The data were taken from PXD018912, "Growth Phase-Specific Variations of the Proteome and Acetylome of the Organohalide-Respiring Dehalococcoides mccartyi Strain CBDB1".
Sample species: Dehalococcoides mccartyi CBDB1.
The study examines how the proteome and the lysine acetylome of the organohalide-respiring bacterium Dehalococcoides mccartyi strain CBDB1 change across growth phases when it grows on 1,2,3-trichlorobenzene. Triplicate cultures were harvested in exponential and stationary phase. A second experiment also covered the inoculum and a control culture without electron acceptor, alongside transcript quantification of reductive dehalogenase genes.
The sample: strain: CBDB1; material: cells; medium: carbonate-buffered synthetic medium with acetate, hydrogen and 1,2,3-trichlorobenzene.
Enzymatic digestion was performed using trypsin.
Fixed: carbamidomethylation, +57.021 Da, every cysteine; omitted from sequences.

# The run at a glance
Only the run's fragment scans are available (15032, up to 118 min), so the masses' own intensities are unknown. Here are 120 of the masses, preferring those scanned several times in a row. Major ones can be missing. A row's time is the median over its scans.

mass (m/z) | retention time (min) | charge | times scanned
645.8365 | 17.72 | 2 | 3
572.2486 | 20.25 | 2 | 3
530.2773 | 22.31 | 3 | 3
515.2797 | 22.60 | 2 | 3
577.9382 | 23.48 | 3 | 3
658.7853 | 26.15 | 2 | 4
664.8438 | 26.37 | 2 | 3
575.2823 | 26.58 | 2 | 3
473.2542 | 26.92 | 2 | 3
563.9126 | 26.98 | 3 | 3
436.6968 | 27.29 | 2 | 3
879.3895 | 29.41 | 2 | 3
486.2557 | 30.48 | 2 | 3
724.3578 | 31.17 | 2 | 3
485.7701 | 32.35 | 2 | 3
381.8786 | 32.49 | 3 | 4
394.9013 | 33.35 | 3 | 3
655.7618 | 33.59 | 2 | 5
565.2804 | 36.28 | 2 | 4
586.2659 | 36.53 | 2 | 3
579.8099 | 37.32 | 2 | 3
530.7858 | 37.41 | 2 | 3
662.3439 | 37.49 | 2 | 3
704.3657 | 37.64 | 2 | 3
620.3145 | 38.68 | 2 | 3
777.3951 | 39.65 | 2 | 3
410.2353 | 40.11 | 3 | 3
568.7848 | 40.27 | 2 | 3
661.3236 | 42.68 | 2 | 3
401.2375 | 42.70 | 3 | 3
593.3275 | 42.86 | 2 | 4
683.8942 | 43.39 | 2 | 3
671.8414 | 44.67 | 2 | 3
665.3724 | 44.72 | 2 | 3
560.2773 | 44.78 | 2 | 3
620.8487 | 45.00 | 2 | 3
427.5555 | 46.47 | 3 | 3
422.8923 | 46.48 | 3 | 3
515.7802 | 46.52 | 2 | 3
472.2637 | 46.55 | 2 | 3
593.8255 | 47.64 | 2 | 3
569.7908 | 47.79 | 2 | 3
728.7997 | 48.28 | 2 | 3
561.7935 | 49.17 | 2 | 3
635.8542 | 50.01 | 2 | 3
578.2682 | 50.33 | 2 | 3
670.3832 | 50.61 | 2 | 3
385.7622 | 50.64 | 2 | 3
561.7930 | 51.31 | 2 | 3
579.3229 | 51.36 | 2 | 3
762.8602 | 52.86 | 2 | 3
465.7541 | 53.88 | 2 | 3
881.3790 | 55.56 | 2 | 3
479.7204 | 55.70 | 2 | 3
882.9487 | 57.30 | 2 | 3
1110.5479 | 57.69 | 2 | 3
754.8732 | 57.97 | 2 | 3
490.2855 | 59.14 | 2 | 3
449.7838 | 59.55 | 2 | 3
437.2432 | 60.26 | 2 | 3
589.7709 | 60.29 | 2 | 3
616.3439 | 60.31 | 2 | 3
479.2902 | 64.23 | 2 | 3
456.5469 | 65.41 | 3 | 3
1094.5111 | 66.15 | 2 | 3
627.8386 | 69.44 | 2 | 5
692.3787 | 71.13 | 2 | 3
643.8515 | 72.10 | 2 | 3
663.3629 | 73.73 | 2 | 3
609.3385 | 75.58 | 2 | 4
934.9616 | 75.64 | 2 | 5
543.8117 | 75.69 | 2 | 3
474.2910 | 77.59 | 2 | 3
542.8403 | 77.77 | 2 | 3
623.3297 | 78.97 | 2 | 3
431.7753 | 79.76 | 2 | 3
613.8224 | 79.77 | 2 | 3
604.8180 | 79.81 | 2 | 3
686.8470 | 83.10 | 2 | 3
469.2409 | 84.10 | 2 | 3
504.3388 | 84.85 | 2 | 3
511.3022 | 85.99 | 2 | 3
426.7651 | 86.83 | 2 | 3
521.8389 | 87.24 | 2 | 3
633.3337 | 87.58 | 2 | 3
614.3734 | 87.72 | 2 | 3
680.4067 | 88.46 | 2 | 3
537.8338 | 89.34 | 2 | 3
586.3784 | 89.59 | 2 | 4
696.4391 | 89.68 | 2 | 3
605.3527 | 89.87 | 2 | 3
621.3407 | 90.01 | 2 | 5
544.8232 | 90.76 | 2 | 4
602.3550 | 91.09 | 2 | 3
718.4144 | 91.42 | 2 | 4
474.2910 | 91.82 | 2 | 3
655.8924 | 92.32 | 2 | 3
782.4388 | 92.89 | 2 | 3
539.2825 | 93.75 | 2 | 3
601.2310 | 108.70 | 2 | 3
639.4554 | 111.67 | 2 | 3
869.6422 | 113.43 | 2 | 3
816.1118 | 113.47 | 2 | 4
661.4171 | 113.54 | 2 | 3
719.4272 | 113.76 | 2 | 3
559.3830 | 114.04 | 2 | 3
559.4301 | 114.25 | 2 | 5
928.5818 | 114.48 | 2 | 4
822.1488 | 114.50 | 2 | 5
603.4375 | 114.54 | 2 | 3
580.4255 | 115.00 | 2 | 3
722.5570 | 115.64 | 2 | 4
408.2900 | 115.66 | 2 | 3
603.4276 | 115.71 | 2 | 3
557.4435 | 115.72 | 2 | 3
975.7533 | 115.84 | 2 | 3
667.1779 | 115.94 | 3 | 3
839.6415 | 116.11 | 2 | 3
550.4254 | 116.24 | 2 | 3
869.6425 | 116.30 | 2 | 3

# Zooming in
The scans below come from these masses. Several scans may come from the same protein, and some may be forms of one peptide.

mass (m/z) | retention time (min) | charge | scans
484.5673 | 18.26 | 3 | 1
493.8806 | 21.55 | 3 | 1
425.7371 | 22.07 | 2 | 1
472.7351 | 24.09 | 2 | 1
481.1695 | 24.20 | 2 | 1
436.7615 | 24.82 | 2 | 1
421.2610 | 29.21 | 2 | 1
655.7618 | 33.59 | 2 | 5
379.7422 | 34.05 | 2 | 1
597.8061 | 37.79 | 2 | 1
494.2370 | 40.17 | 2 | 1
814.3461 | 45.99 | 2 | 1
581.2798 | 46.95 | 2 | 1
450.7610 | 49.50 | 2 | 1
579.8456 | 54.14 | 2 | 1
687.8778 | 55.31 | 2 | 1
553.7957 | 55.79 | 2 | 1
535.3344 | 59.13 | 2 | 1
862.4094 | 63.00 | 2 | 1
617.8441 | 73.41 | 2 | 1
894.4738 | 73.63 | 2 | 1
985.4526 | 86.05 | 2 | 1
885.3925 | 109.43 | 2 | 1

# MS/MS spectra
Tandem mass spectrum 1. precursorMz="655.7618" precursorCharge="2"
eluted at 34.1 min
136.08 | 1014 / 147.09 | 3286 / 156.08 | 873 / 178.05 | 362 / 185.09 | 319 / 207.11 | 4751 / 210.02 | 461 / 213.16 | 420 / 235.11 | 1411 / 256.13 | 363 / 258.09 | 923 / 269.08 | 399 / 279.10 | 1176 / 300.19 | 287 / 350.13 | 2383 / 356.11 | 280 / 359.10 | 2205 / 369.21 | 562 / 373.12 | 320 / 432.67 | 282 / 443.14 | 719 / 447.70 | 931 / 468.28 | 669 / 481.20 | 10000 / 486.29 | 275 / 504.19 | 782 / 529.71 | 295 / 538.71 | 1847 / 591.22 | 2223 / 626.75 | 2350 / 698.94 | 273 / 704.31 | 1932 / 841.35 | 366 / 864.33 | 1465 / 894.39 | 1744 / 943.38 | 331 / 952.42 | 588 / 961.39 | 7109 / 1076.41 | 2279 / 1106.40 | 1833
Ion assignments:
156.08	y1 +H
504.19	y4 +CST
591.22	y5 +S
704.31	y6 +L
864.33	y7 +C
432.67	y7^2
961.39	y8 +P
481.20	y8^2
1076.41	y9 +D
538.71	y9^2
235.11	b2 +AY
350.13	b3 +D
943.38	y8-H2O
529.71	y9-H2O^2
207.11	a2
258.09	internal PC
279.10	internal YD
373.12	internal DPC
136.08	immonium Y
Possible peptides:
  AYDPCLSCSTH, 0.99

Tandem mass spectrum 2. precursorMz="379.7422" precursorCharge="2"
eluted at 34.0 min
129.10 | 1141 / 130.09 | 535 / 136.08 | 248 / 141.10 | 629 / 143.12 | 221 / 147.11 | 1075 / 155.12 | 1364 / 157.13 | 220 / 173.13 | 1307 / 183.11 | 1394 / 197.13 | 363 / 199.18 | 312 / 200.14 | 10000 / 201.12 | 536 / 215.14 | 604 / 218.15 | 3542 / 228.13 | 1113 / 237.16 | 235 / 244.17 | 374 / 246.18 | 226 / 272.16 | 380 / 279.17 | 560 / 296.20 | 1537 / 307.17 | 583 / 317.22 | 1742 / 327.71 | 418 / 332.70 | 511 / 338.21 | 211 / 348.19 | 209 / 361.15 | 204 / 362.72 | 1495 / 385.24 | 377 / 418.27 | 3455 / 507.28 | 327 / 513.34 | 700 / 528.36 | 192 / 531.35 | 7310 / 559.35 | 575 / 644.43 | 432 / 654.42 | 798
Ion assignments:
147.11	y1 +K
218.15	y2 +A
317.22	y3 +V
418.27	y4 +T
531.35	y5 +L
644.43	y6 +I
228.13	b2 +NI
129.10	y1-H2O
130.09	y1-NH3
201.12	y2-NH3
513.34	y5-H2O
200.14	a2
197.13	internal LT-H2O
215.14	internal LT
272.16	internal TVA
385.24	internal LTVA
Possible peptides:
  NILTVAK, 0.99

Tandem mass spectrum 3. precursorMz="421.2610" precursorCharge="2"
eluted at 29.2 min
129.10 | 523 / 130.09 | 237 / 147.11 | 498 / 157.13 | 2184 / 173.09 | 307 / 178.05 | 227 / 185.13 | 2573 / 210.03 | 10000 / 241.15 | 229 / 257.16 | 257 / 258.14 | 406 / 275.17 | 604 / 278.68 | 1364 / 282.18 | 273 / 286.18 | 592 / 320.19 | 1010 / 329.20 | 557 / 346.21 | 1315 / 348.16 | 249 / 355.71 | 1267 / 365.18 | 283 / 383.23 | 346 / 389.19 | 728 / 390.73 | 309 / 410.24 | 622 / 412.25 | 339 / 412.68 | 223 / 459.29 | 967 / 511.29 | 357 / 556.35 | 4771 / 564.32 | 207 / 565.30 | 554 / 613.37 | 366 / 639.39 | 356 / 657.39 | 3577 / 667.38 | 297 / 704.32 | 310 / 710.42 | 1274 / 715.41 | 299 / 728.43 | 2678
Ion assignments:
147.11	y1 +K
275.17	y2 +Q
346.21	y3 +A
459.29	y4 +L
556.35	y5 +P
278.68	y5^2
657.39	y6 +T
329.20	y6^2
728.43	y7 +A
185.13	b2 +IA
286.18	b3 +T
383.23	b4 +P
129.10	y1-H2O
130.09	y1-NH3
257.16	y2-H2O
258.14	y2-NH3
639.39	y6-H2O
320.19	y6-H2O^2
710.42	y7-H2O
355.71	y7-H2O^2
157.13	a2
412.25	p-H2O^2
173.09	internal AT
282.18	internal PLA
410.24	internal PLAQ
Possible peptides:
  IATPLAQK, 0.99

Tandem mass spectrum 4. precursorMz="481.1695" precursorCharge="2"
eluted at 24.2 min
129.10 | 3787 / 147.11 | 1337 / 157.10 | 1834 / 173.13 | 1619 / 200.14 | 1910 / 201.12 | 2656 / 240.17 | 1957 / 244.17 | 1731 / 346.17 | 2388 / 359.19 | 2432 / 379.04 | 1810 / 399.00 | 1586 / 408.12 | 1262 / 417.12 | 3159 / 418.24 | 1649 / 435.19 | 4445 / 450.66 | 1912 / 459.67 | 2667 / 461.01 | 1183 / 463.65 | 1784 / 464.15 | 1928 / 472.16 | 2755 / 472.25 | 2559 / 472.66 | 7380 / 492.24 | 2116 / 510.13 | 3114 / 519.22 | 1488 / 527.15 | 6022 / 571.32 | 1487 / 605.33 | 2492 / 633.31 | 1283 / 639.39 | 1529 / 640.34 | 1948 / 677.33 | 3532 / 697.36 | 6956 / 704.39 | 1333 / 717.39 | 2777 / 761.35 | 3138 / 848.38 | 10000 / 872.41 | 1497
Ion assignments: none made
Possible peptides: unidentified

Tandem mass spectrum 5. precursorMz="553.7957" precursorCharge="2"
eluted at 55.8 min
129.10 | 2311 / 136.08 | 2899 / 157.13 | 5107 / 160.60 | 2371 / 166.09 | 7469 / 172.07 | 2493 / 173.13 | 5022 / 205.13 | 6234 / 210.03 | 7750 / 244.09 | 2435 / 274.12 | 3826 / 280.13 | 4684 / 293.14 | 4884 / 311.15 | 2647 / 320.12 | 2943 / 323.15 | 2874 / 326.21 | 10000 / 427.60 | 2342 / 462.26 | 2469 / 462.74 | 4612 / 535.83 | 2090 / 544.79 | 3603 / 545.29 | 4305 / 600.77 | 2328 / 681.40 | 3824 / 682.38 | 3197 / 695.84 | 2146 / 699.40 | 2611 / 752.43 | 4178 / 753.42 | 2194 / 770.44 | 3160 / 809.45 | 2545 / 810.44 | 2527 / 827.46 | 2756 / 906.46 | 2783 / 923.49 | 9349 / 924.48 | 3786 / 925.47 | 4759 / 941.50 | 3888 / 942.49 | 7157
Ion assignments:
166.09	y1 +F
280.13	y2 +N
699.40	b6
770.44	b7 +A
827.46	b8 +G
941.50	b9 +N
320.12	y3-NH3
681.40	b6-H2O
682.38	b6-NH3
752.43	b7-H2O
809.45	b8-H2O
810.44	b8-NH3
923.49	b9-H2O
924.48	b9-NH3
462.26	b9-H2O^2
462.74	b9-NH3^2
544.79	p-H2O^2
545.29	p-NH3^2
172.07	internal GN
Possible peptides:
  QKVTELAGNF, 0.85

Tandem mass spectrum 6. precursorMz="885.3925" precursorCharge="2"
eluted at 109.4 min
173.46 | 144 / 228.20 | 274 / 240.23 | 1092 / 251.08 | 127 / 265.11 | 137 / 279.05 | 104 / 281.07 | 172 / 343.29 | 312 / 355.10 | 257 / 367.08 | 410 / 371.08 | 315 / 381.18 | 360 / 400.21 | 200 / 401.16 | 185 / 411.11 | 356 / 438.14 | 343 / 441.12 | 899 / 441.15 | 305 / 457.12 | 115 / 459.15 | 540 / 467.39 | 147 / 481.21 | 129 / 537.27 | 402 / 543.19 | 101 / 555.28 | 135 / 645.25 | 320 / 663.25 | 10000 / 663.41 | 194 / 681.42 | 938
Ion assignments: none made
Possible peptides: not identified

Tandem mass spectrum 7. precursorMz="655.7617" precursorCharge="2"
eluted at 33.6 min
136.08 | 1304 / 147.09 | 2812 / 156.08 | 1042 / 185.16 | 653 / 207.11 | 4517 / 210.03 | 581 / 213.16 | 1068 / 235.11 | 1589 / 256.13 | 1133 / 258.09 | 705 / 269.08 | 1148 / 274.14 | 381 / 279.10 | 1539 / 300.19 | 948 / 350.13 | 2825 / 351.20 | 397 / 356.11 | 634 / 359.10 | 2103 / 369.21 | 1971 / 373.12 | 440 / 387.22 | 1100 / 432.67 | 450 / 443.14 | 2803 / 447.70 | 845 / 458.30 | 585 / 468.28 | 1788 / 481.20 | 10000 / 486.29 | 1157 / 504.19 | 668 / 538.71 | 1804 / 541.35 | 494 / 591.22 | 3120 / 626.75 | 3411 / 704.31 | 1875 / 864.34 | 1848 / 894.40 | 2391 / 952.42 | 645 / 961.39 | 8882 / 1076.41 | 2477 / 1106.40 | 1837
The same precursor as scan 1. Shared peaks include scan 1's y5, y6, y7, y7^2, y8, y8^2, y9 and y9^2.
Ion assignments:
156.08	y1 +H
504.19	y4 +CST
591.22	y5 +S
704.31	y6 +L
864.34	y7 +C
432.67	y7^2
961.39	y8 +P
481.20	y8^2
1076.41	y9 +D
538.71	y9^2
235.11	b2 +AY
350.13	b3 +D
207.11	a2
258.09	internal PC
279.10	internal YD
373.12	internal DPC
136.08	immonium Y
Possible peptides:
  AYDPCLSCSTH, 0.99

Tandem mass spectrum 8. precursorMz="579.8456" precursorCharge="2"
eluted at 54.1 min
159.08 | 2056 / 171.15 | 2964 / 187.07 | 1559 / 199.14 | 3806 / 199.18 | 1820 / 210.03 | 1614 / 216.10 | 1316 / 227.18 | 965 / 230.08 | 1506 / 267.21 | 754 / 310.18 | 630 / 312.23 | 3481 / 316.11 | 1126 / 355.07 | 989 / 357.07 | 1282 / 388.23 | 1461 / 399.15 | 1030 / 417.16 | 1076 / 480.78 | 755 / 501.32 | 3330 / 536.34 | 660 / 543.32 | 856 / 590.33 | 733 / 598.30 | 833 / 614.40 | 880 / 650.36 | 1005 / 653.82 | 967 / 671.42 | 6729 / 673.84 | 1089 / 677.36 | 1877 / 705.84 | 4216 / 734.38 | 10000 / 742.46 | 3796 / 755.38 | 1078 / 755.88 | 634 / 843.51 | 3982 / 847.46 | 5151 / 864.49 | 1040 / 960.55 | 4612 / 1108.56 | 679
Ion assignments:
590.33	y6
677.36	y7 +S
734.38	y8 +G
847.46	y9 +L
960.55	y10 +I
480.78	y10^2
199.14	b2 +VV
312.23	b3 +I
171.15	a2
Possible peptides:
  VVILGSTGSIGR, 0.90
Likely interfering peptide: DAETAGILAAAR/2 at m/z 579.81, with b2 187.07, b3 316.11, y4 388.23, b4 417.16, y5 501.32, y6 614.40, y7 671.42, y8 742.46, y9 843.51

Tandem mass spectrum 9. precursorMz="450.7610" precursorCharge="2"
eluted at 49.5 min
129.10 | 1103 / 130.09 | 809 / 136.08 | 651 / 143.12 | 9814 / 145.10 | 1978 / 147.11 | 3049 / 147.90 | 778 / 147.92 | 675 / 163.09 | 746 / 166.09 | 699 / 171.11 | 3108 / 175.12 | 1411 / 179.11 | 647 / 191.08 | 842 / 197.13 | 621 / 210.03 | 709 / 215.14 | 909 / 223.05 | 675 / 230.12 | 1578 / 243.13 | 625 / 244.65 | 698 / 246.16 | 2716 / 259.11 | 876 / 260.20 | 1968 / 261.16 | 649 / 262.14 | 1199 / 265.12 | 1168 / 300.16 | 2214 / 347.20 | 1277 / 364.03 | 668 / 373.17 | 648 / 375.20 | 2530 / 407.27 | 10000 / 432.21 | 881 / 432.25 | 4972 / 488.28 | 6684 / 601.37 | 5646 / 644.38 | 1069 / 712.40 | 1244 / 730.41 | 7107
Ion assignments:
175.12	y1 +R
246.16	y2 +A
375.20	y3 +E
488.28	y4 +I
244.65	y4^2
601.37	y5 +I
730.41	y6 +E
171.11	b2 +GL
300.16	b3 +E
712.40	y6-H2O
143.12	a2
215.14	internal LE-CO
243.13	internal LE
Possible peptides:
  GLEIIEAR, 0.99

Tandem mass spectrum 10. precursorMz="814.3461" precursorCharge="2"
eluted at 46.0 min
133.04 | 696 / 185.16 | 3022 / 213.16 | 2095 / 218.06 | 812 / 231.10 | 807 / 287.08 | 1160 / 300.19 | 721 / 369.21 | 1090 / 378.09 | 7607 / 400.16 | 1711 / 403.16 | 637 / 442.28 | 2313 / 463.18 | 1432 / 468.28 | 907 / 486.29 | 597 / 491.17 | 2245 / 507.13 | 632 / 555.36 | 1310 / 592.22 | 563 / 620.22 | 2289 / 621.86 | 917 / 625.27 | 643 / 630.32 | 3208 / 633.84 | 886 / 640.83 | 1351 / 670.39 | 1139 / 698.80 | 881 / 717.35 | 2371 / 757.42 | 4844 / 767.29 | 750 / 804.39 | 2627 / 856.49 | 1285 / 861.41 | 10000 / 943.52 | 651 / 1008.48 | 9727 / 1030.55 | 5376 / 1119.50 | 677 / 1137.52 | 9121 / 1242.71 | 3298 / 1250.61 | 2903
Ion assignments:
630.32	y6
717.35	y7 +S
804.39	y8 +S
861.41	y9 +G
1008.48	y10 +F
1137.52	y11 +E
1250.61	y12 +I
218.06	b2 +CG
378.09	b3 +C
491.17	b4 +I
620.22	b5 +E
767.29	b6 +F
1119.50	y11-H2O
133.04	a1
463.18	a4
592.22	a5
403.16	internal CIE
Possible peptides:
  CGCIEFGSSPESAAR, 0.99

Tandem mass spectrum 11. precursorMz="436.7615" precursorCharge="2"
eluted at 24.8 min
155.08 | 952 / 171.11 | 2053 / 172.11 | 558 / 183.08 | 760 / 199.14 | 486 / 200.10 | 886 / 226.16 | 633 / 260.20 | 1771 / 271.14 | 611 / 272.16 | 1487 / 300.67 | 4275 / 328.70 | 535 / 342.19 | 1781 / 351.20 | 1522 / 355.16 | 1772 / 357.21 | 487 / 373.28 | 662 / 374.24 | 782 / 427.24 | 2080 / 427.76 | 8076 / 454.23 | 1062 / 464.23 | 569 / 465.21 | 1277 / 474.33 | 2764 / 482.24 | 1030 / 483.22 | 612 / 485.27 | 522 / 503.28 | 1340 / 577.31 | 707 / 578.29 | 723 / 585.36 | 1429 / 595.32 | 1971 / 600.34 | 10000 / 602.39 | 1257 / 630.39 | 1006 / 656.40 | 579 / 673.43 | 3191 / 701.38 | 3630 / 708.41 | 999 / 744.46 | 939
Ion assignments:
260.20	y2 +IK
373.28	y3 +L
474.33	y4 +T
602.39	y5 +Q
673.43	y6 +A
744.46	y7 +A
200.10	b2 +QA
271.14	b3 +A
585.36	y5-NH3
656.40	y6-NH3
328.70	y6-NH3^2
183.08	b2-NH3
482.24	b5-H2O
483.22	b5-NH3
595.32	b6-H2O
708.41	b7-H2O
172.11	a2
427.76	p-H2O^2
Possible peptides:
  QAAQTLIK, 0.90

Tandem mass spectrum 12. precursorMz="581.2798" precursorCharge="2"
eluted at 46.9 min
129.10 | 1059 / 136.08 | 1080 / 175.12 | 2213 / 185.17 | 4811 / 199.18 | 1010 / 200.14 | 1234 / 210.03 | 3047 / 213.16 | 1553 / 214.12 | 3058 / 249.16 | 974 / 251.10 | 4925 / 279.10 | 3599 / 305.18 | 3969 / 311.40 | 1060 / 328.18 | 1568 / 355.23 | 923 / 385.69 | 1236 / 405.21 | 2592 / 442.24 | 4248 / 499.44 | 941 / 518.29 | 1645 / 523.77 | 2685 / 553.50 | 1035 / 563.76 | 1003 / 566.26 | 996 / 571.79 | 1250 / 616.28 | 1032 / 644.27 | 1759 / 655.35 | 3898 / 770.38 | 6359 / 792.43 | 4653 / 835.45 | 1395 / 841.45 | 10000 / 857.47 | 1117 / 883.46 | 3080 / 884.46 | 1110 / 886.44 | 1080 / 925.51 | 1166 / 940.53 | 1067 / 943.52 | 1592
Ion assignments:
175.12	y1 +R
405.21	y3 +TE
518.29	y4 +I
655.35	y5 +H
328.18	y5^2
770.38	y6 +D
385.69	y6^2
883.46	y7 +L
442.24	y7^2
523.77	y8^2 +Y
279.10	b2 +DY
644.27	b5 +LDH
251.10	a2
616.28	a5
136.08	immonium Y
Possible peptides:
  DYLDHITER, 0.99

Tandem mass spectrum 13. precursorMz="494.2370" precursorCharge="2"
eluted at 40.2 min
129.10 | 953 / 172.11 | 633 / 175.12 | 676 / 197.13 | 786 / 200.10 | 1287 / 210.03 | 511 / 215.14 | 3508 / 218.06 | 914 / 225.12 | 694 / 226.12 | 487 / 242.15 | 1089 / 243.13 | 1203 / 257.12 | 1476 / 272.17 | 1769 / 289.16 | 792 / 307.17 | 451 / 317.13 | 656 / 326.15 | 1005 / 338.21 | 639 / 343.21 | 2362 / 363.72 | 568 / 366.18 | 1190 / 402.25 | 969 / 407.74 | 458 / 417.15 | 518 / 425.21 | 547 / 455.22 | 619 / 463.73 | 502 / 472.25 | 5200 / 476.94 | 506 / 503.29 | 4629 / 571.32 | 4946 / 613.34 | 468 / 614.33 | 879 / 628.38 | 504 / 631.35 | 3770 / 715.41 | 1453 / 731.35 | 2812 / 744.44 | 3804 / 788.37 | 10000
Ion assignments:
175.12	y1 +R
272.17	y2 +P
343.21	y3 +A
472.25	y4 +E
571.32	y5 +V
731.35	y6 +C
366.18	y6^2
788.37	y7 +G
200.10	b2 +[+43.0058]-GV
257.12	b3 +G
417.15	b4 +C
172.11	a2
218.06	internal GC
317.13	internal VGC
Possible peptides:
  [+43.0058]-GVGCVEAPR, 0.85

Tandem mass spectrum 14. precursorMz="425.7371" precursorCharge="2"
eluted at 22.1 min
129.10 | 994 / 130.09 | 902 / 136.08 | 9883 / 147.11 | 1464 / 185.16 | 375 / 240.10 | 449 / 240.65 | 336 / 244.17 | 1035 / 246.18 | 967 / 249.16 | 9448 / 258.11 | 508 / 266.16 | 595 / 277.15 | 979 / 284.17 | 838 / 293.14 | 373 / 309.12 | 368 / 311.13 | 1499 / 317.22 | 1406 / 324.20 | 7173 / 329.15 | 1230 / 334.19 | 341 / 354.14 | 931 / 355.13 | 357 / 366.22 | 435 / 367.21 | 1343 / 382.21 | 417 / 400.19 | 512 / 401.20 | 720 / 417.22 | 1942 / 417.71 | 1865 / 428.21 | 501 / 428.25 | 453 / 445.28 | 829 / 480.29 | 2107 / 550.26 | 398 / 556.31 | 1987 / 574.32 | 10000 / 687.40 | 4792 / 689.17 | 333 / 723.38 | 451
Ion assignments:
147.11	y1 +K
246.18	y2 +V
317.22	y3 +A
445.28	y4 +Q
574.32	y5 +E
687.40	y6 +I
277.15	b2 +YI
129.10	y1-H2O
130.09	y1-NH3
428.25	y4-NH3
556.31	y5-H2O
249.16	a2
240.10	internal EQ-H2O
258.11	internal EQ
311.13	internal EQA-H2O
329.15	internal EQA
428.21	internal EQAV
136.08	immonium Y
Possible peptides:
  YIEQAVK, 0.99

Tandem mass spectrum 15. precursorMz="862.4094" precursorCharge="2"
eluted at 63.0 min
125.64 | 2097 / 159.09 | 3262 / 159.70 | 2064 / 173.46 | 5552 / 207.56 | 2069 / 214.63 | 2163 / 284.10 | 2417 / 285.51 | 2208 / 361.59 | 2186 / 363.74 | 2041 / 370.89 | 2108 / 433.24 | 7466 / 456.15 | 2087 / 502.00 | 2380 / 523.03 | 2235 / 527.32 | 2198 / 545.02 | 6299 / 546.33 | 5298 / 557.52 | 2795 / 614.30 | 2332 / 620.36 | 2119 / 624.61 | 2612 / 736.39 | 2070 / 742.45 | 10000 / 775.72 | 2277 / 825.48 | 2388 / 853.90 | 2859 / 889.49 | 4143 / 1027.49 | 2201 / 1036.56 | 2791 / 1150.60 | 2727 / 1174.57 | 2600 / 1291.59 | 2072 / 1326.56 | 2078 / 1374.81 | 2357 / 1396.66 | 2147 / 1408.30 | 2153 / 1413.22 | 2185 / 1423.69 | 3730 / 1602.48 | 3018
Ion assignments:
433.24	y4
546.33	y5 +I
742.45	y7 +PV
889.49	y8 +M[+15.9949]
1036.56	y9 +F
1150.60	y10 +N
1423.69	y13 +GDT
1291.59	b11
825.48	y8-CH4SO
284.10	b2-NH3
456.15	b4-NH3
853.90	p-NH3^2
159.09	immonium W
Possible peptides:
  WNGDTNFM[+15.9949]PVIGQTK, 0.99

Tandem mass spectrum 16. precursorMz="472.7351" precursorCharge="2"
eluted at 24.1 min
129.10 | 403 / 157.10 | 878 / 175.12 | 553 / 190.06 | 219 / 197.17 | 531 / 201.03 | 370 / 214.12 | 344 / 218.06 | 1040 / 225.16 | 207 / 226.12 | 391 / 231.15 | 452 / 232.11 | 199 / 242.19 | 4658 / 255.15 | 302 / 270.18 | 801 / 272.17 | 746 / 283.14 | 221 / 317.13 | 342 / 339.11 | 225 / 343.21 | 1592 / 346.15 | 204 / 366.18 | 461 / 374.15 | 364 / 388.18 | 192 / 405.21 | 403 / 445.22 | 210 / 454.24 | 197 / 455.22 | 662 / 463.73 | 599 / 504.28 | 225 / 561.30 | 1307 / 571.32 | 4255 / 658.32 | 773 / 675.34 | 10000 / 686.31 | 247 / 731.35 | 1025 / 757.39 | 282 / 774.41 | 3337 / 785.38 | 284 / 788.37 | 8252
Against scan 13, this peptide measures about 43.00 Da lighter. Shared peaks include scan 13's y1, y2, y3, y5, y6, y6^2 and y7. Moved by the same mass: that scan's b2 to 157.10, b3 to 214.12, b4 to 374.15.
Ion assignments:
175.12	y1 +R
272.17	y2 +P
343.21	y3 +A
571.32	y5 +VE
731.35	y6 +C
366.18	y6^2
788.37	y7 +G
157.10	b2 +GV
214.12	b3 +G
374.15	b4 +C
255.15	y2-NH3
454.24	y4-H2O
129.10	a2
346.15	a4
463.73	p-H2O^2
190.06	internal GC-CO
218.06	internal GC
317.13	internal VGC
Possible peptides:
  GVGCVEAPR, 0.99

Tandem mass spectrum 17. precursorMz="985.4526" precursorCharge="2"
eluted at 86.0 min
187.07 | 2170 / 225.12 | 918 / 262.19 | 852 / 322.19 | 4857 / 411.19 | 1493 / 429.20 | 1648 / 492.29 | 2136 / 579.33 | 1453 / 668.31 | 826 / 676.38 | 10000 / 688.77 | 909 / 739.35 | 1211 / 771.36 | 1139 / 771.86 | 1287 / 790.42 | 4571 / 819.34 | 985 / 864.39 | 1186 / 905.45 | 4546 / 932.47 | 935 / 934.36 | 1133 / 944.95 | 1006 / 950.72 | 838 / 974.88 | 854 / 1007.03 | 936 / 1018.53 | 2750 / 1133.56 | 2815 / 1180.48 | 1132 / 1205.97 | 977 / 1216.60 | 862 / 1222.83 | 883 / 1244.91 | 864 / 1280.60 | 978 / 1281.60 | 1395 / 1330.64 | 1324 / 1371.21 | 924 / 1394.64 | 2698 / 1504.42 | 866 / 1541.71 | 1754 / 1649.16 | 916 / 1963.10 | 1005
Ion assignments:
322.19	y2 +FR
492.29	y4 +GI
579.33	y5 +S
676.38	y6 +P
790.42	y7 +N
905.45	y8 +D
1018.53	y9 +L
1133.56	y10 +D
1280.60	y11 +M[+15.9949]
1394.64	y12 +N
1541.71	y13 +F
771.36	y13^2
864.39	y15^2 +GE
429.20	b4
1180.48	b10
1216.60	y11-CH4SO
1330.64	y12-CH4SO
739.35	y13-CH4SO^2
225.12	b2-H2O
411.19	b4-H2O
819.34	b7-H2O
934.36	b8-H2O
187.07	internal GE
771.86	y13^2 isotope
1281.60	y11 isotope
Possible peptides:
  ELGEFNM[+15.9949]DLDNPSGIFR, 0.99

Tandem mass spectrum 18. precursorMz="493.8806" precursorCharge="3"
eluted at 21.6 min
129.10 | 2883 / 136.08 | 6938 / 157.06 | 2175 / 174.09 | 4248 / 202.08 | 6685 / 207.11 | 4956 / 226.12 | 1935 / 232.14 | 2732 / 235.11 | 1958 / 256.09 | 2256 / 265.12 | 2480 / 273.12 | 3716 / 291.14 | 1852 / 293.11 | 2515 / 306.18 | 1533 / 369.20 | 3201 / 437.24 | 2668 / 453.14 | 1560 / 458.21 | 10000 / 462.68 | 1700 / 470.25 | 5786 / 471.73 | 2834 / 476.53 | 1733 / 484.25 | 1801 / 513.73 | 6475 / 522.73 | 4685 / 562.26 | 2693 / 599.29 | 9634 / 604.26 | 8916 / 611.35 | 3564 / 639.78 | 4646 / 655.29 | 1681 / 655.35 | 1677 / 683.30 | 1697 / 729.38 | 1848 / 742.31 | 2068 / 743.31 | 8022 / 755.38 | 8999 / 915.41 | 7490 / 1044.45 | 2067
Ion assignments:
232.14	y2 +GR
369.20	y3 +H
470.25	y4 +T
599.29	y5 +E
755.38	y7 +GV
915.41	y8 +C
458.21	y8^2
1044.45	y9 +E
522.73	y9^2
604.26	y10^2 +Y
639.78	y11^2 +A
683.30	y12^2 +S
202.08	b2 +NS
273.12	b3 +A
291.14	y5-H2O^2
513.73	y9-H2O^2
256.09	b3-NH3
174.09	a2
207.11	internal AY-CO
235.11	internal AY
265.12	internal YE-CO
293.11	internal YE
453.14	internal YEC
136.08	immonium Y
Possible peptides:
  NSAYECGVETHGR, 0.99

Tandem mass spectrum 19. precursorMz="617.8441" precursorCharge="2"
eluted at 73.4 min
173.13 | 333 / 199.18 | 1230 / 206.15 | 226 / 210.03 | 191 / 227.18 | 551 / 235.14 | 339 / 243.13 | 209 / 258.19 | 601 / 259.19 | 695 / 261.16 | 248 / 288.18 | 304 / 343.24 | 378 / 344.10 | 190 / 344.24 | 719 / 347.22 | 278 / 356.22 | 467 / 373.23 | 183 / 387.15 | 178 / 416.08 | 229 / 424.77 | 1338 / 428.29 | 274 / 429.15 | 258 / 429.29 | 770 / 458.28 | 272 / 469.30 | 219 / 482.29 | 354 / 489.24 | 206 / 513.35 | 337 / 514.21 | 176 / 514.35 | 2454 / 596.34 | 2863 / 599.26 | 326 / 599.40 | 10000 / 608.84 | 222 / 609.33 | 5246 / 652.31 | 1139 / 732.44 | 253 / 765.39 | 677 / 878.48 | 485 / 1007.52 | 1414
Ion assignments:
489.24	y4
652.31	y5 +Y
765.39	y6 +L
878.48	y7 +L
1007.52	y8 +E
227.18	b2 +LI
356.22	b3 +E
469.30	b4 +L
199.18	a2
608.84	p-NH3^2
Possible peptides:
  LIELLYNAER via the M+1 peak, 0.90

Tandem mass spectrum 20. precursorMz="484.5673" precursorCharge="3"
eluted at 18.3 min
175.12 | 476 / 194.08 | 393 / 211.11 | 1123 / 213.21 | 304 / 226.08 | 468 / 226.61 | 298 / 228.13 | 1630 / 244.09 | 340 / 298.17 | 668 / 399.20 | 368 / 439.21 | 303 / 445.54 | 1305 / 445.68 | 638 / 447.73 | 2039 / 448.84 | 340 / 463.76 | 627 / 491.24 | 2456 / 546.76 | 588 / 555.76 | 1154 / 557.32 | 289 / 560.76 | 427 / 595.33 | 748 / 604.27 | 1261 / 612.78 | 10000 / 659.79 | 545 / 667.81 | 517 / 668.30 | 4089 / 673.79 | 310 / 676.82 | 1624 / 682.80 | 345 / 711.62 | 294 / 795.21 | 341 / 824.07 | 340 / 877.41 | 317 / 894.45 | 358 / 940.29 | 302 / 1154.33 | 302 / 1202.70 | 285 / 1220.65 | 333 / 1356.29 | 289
Ion assignments:
175.12	y1 +R
595.33	y4 +TYR
298.17	y4^2
399.20	y6^2 +SD
894.45	y7 +P
447.73	y7^2
491.24	y8^2 +S
555.76	y9^2 +E
612.78	y10^2 +N
676.82	y11^2 +Q
228.13	b2 +VQ
877.41	y7-NH3
439.21	y7-NH3^2
546.76	y9-H2O^2
604.27	y10-NH3^2
667.81	y11-H2O^2
668.30	y11-NH3^2
211.11	b2-NH3
226.08	internal NE-H2O
244.09	internal NE
Possible peptides:
  VQNESPSDTYRR, 0.99

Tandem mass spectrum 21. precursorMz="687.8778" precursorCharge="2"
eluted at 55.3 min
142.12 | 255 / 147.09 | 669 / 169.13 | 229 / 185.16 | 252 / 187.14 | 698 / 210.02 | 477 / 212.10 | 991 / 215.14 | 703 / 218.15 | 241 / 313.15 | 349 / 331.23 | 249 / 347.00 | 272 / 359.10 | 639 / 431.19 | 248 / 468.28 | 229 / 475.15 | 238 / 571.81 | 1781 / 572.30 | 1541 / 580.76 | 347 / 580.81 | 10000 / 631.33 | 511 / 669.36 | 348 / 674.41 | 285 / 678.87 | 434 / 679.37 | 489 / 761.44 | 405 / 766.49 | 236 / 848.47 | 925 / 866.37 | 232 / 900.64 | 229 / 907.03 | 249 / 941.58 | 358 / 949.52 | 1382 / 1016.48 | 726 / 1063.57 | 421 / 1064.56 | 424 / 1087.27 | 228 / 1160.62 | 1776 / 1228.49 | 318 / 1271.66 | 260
Ion assignments:
218.15	y2 +AK
331.23	y3 +L
674.41	y6 +ITE
761.44	y7 +S
848.47	y8 +S
949.52	y9 +T
1063.57	y10 +N
1160.62	y11 +P
580.81	y11^2
631.33	y12^2 +T
215.14	b2 +LT
571.81	y11-H2O^2
572.30	y11-NH3^2
187.14	a2
678.87	p-H2O^2
679.37	p-NH3^2
212.10	internal PN
313.15	internal TPN
1064.56	y10 isotope
Possible peptides:
  LTPNTSSITELAK, 0.99

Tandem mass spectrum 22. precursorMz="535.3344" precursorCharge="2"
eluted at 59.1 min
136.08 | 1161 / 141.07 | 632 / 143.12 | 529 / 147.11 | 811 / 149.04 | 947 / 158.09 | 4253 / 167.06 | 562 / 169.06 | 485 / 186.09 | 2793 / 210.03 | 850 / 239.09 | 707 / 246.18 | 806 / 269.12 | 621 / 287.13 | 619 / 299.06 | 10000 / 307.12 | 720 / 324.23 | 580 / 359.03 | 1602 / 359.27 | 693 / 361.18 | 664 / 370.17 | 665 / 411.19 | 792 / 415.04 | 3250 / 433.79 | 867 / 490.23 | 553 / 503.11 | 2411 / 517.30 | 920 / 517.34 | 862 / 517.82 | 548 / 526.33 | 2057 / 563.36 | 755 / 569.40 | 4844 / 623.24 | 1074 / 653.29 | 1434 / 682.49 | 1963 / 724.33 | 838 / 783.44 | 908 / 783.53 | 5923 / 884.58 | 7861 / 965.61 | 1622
Ion assignments:
147.11	y1 +K
246.18	y2 +V
359.27	y3 +I
569.40	y5 +PL
682.49	y6 +L
783.53	y7 +T
884.58	y8 +T
186.09	b2 +NA
287.13	b3 +T
433.79	y8-H2O^2
169.06	b2-NH3
269.12	b3-H2O
370.17	b4-H2O
158.09	a2
526.33	p-H2O^2
324.23	internal LPL
Possible peptides:
  NATTLPLIVK, 0.99

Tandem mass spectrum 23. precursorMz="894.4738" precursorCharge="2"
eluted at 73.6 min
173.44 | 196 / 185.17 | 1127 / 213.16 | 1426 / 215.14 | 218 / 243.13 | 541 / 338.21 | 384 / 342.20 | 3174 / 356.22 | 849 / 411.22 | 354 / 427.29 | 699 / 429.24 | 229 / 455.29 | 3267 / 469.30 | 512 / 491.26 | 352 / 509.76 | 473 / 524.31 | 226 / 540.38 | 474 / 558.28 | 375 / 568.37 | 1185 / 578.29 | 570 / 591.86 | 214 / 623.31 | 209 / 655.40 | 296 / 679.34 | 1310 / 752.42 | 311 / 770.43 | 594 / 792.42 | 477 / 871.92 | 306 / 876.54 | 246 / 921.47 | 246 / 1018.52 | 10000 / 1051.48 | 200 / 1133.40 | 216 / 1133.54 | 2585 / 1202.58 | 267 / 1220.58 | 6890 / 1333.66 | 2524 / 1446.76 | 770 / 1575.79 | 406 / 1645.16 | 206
Ion assignments:
491.26	y4
578.29	y5 +S
679.34	y6 +T
792.42	y7 +I
921.47	y8 +E
1018.52	y9 +P
509.76	y9^2
1133.54	y10 +D
1220.58	y11 +S
1333.66	y12 +L
1446.76	y13 +L
1575.79	y14 +E
213.16	b2 +VI
342.20	b3 +E
455.29	b4 +L
568.37	b5 +L
655.40	b6 +S
770.43	b7 +D
558.28	y10-H2O^2
1202.58	y11-H2O
752.42	b7-H2O
185.17	a2
427.29	a4
540.38	a5
215.14	internal IT
243.13	internal IE
338.21	internal IEL-H2O
356.22	internal IEL
429.24	internal LLSD
469.30	internal IELL
Possible peptides:
  VIELLSDPEITSTNTR, 0.99

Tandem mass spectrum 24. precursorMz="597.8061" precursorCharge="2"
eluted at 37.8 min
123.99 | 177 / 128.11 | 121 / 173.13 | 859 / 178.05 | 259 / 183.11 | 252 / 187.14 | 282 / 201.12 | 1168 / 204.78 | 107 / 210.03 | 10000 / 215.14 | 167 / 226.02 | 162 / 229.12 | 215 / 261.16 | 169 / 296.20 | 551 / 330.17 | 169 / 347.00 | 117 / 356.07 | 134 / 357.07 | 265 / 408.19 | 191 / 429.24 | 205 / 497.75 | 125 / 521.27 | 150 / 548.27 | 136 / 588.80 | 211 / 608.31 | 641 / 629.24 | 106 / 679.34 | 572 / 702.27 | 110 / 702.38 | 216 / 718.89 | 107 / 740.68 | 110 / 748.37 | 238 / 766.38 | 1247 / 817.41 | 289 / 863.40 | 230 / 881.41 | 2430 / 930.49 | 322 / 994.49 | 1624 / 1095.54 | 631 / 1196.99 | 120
Ion assignments:
261.16	y2 +NK
408.19	y3 +M[+15.9949]
521.27	y4 +L
608.31	y5 +S
679.34	y6 +A
766.38	y7 +S
881.41	y8 +D
994.49	y9 +I
497.75	y9^2
1095.54	y10 +T
548.27	y10^2
201.12	b2 +VT
429.24	b4 +ID
702.38	y7-CH4SO
748.37	y7-H2O
817.41	y8-CH4SO
863.40	y8-H2O
930.49	y9-CH4SO
183.11	b2-H2O
296.20	b3-H2O
173.13	a2
588.80	p-H2O^2
187.14	internal TI-CO
215.14	internal TI
229.12	internal ID
330.17	internal TID
Possible peptides:
  VTIDSASLM[+15.9949]NK, 0.99

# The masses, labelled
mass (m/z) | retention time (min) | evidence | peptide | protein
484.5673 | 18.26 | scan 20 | VQNESPSDTYRR | HIT domain protein (A0A916NW94)
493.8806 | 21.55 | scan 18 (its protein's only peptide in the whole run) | NSAYECGVETHGR | nuoA (rests on one peptide)
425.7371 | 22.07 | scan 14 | YIEQAVK | HIT domain protein (A0A916NW94)
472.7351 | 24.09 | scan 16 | GVGCVEAPR | cbdbA597
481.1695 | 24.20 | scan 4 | unknown | -
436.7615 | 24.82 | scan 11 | QAAQTLIK | cbdbA597
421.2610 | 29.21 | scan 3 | IATPLAQK | cbdbA597
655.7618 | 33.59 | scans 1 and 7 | AYDPCLSCSTH | cbdbA597
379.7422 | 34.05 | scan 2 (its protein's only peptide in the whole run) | NILTVAK | ABC transporter, permease protein (A0A916KN04) (rests on one peptide)
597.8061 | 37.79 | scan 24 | VTIDSASLM[+15.9949]NK | dxr
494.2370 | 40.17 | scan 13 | [+43.0058]-GVGCVEAPR | cbdbA597
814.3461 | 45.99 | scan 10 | CGCIEFGSSPESAAR | pyrD
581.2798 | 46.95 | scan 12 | DYLDHITER | cbdbA597
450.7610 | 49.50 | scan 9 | GLEIIEAR | dxr
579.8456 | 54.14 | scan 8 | VVILGSTGSIGR | dxr
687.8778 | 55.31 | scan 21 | LTPNTSSITELAK | pyrD
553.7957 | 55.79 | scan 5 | QKVTELAGNF | dxr
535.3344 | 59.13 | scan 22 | NATTLPLIVK | pyrD
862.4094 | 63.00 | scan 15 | WNGDTNFM[+15.9949]PVIGQTK | HIT domain protein (A0A916NW94)
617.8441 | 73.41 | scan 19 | LIELLYNAER via the M+1 peak | cbdbA597
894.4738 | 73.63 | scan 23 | VIELLSDPEITSTNTR | cbdbA597
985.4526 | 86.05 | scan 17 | ELGEFNM[+15.9949]DLDNPSGIFR | cbdbA597
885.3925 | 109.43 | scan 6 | unknown | -

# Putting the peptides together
- Scans 1, 3, 7, 11, 12, 13, 16, 17, 19 and 23: 8 peptides of Hydrogenase, group 3, VhuA subunit (cbdbA597, A0A916KM26). These scans cover residues 257-265, 279-295, 308-315, 339-364, 374-382, 419-426 and 444-454 of its 479 residues.
- Scans 5, 8, 9 and 24: 4 peptides of 1-deoxy-D-xylulose 5-phosphate reductoisomerase (dxr, A0A916KLU7). These scans cover residues 8-19, 198-216 and 368-377 of its 377 residues.
- Scans 10, 21 and 22: 3 peptides of Dihydroorotate dehydrogenase (pyrD, A0A916KN26). These scans cover residues 142-156 and 163-185 of its 310 residues.
- Scans 14, 15 and 20: 3 peptides of HIT domain protein (cbdbA1709, A0A916NW94). These scans cover residues 12-18 and 129-155 of its 163 residues.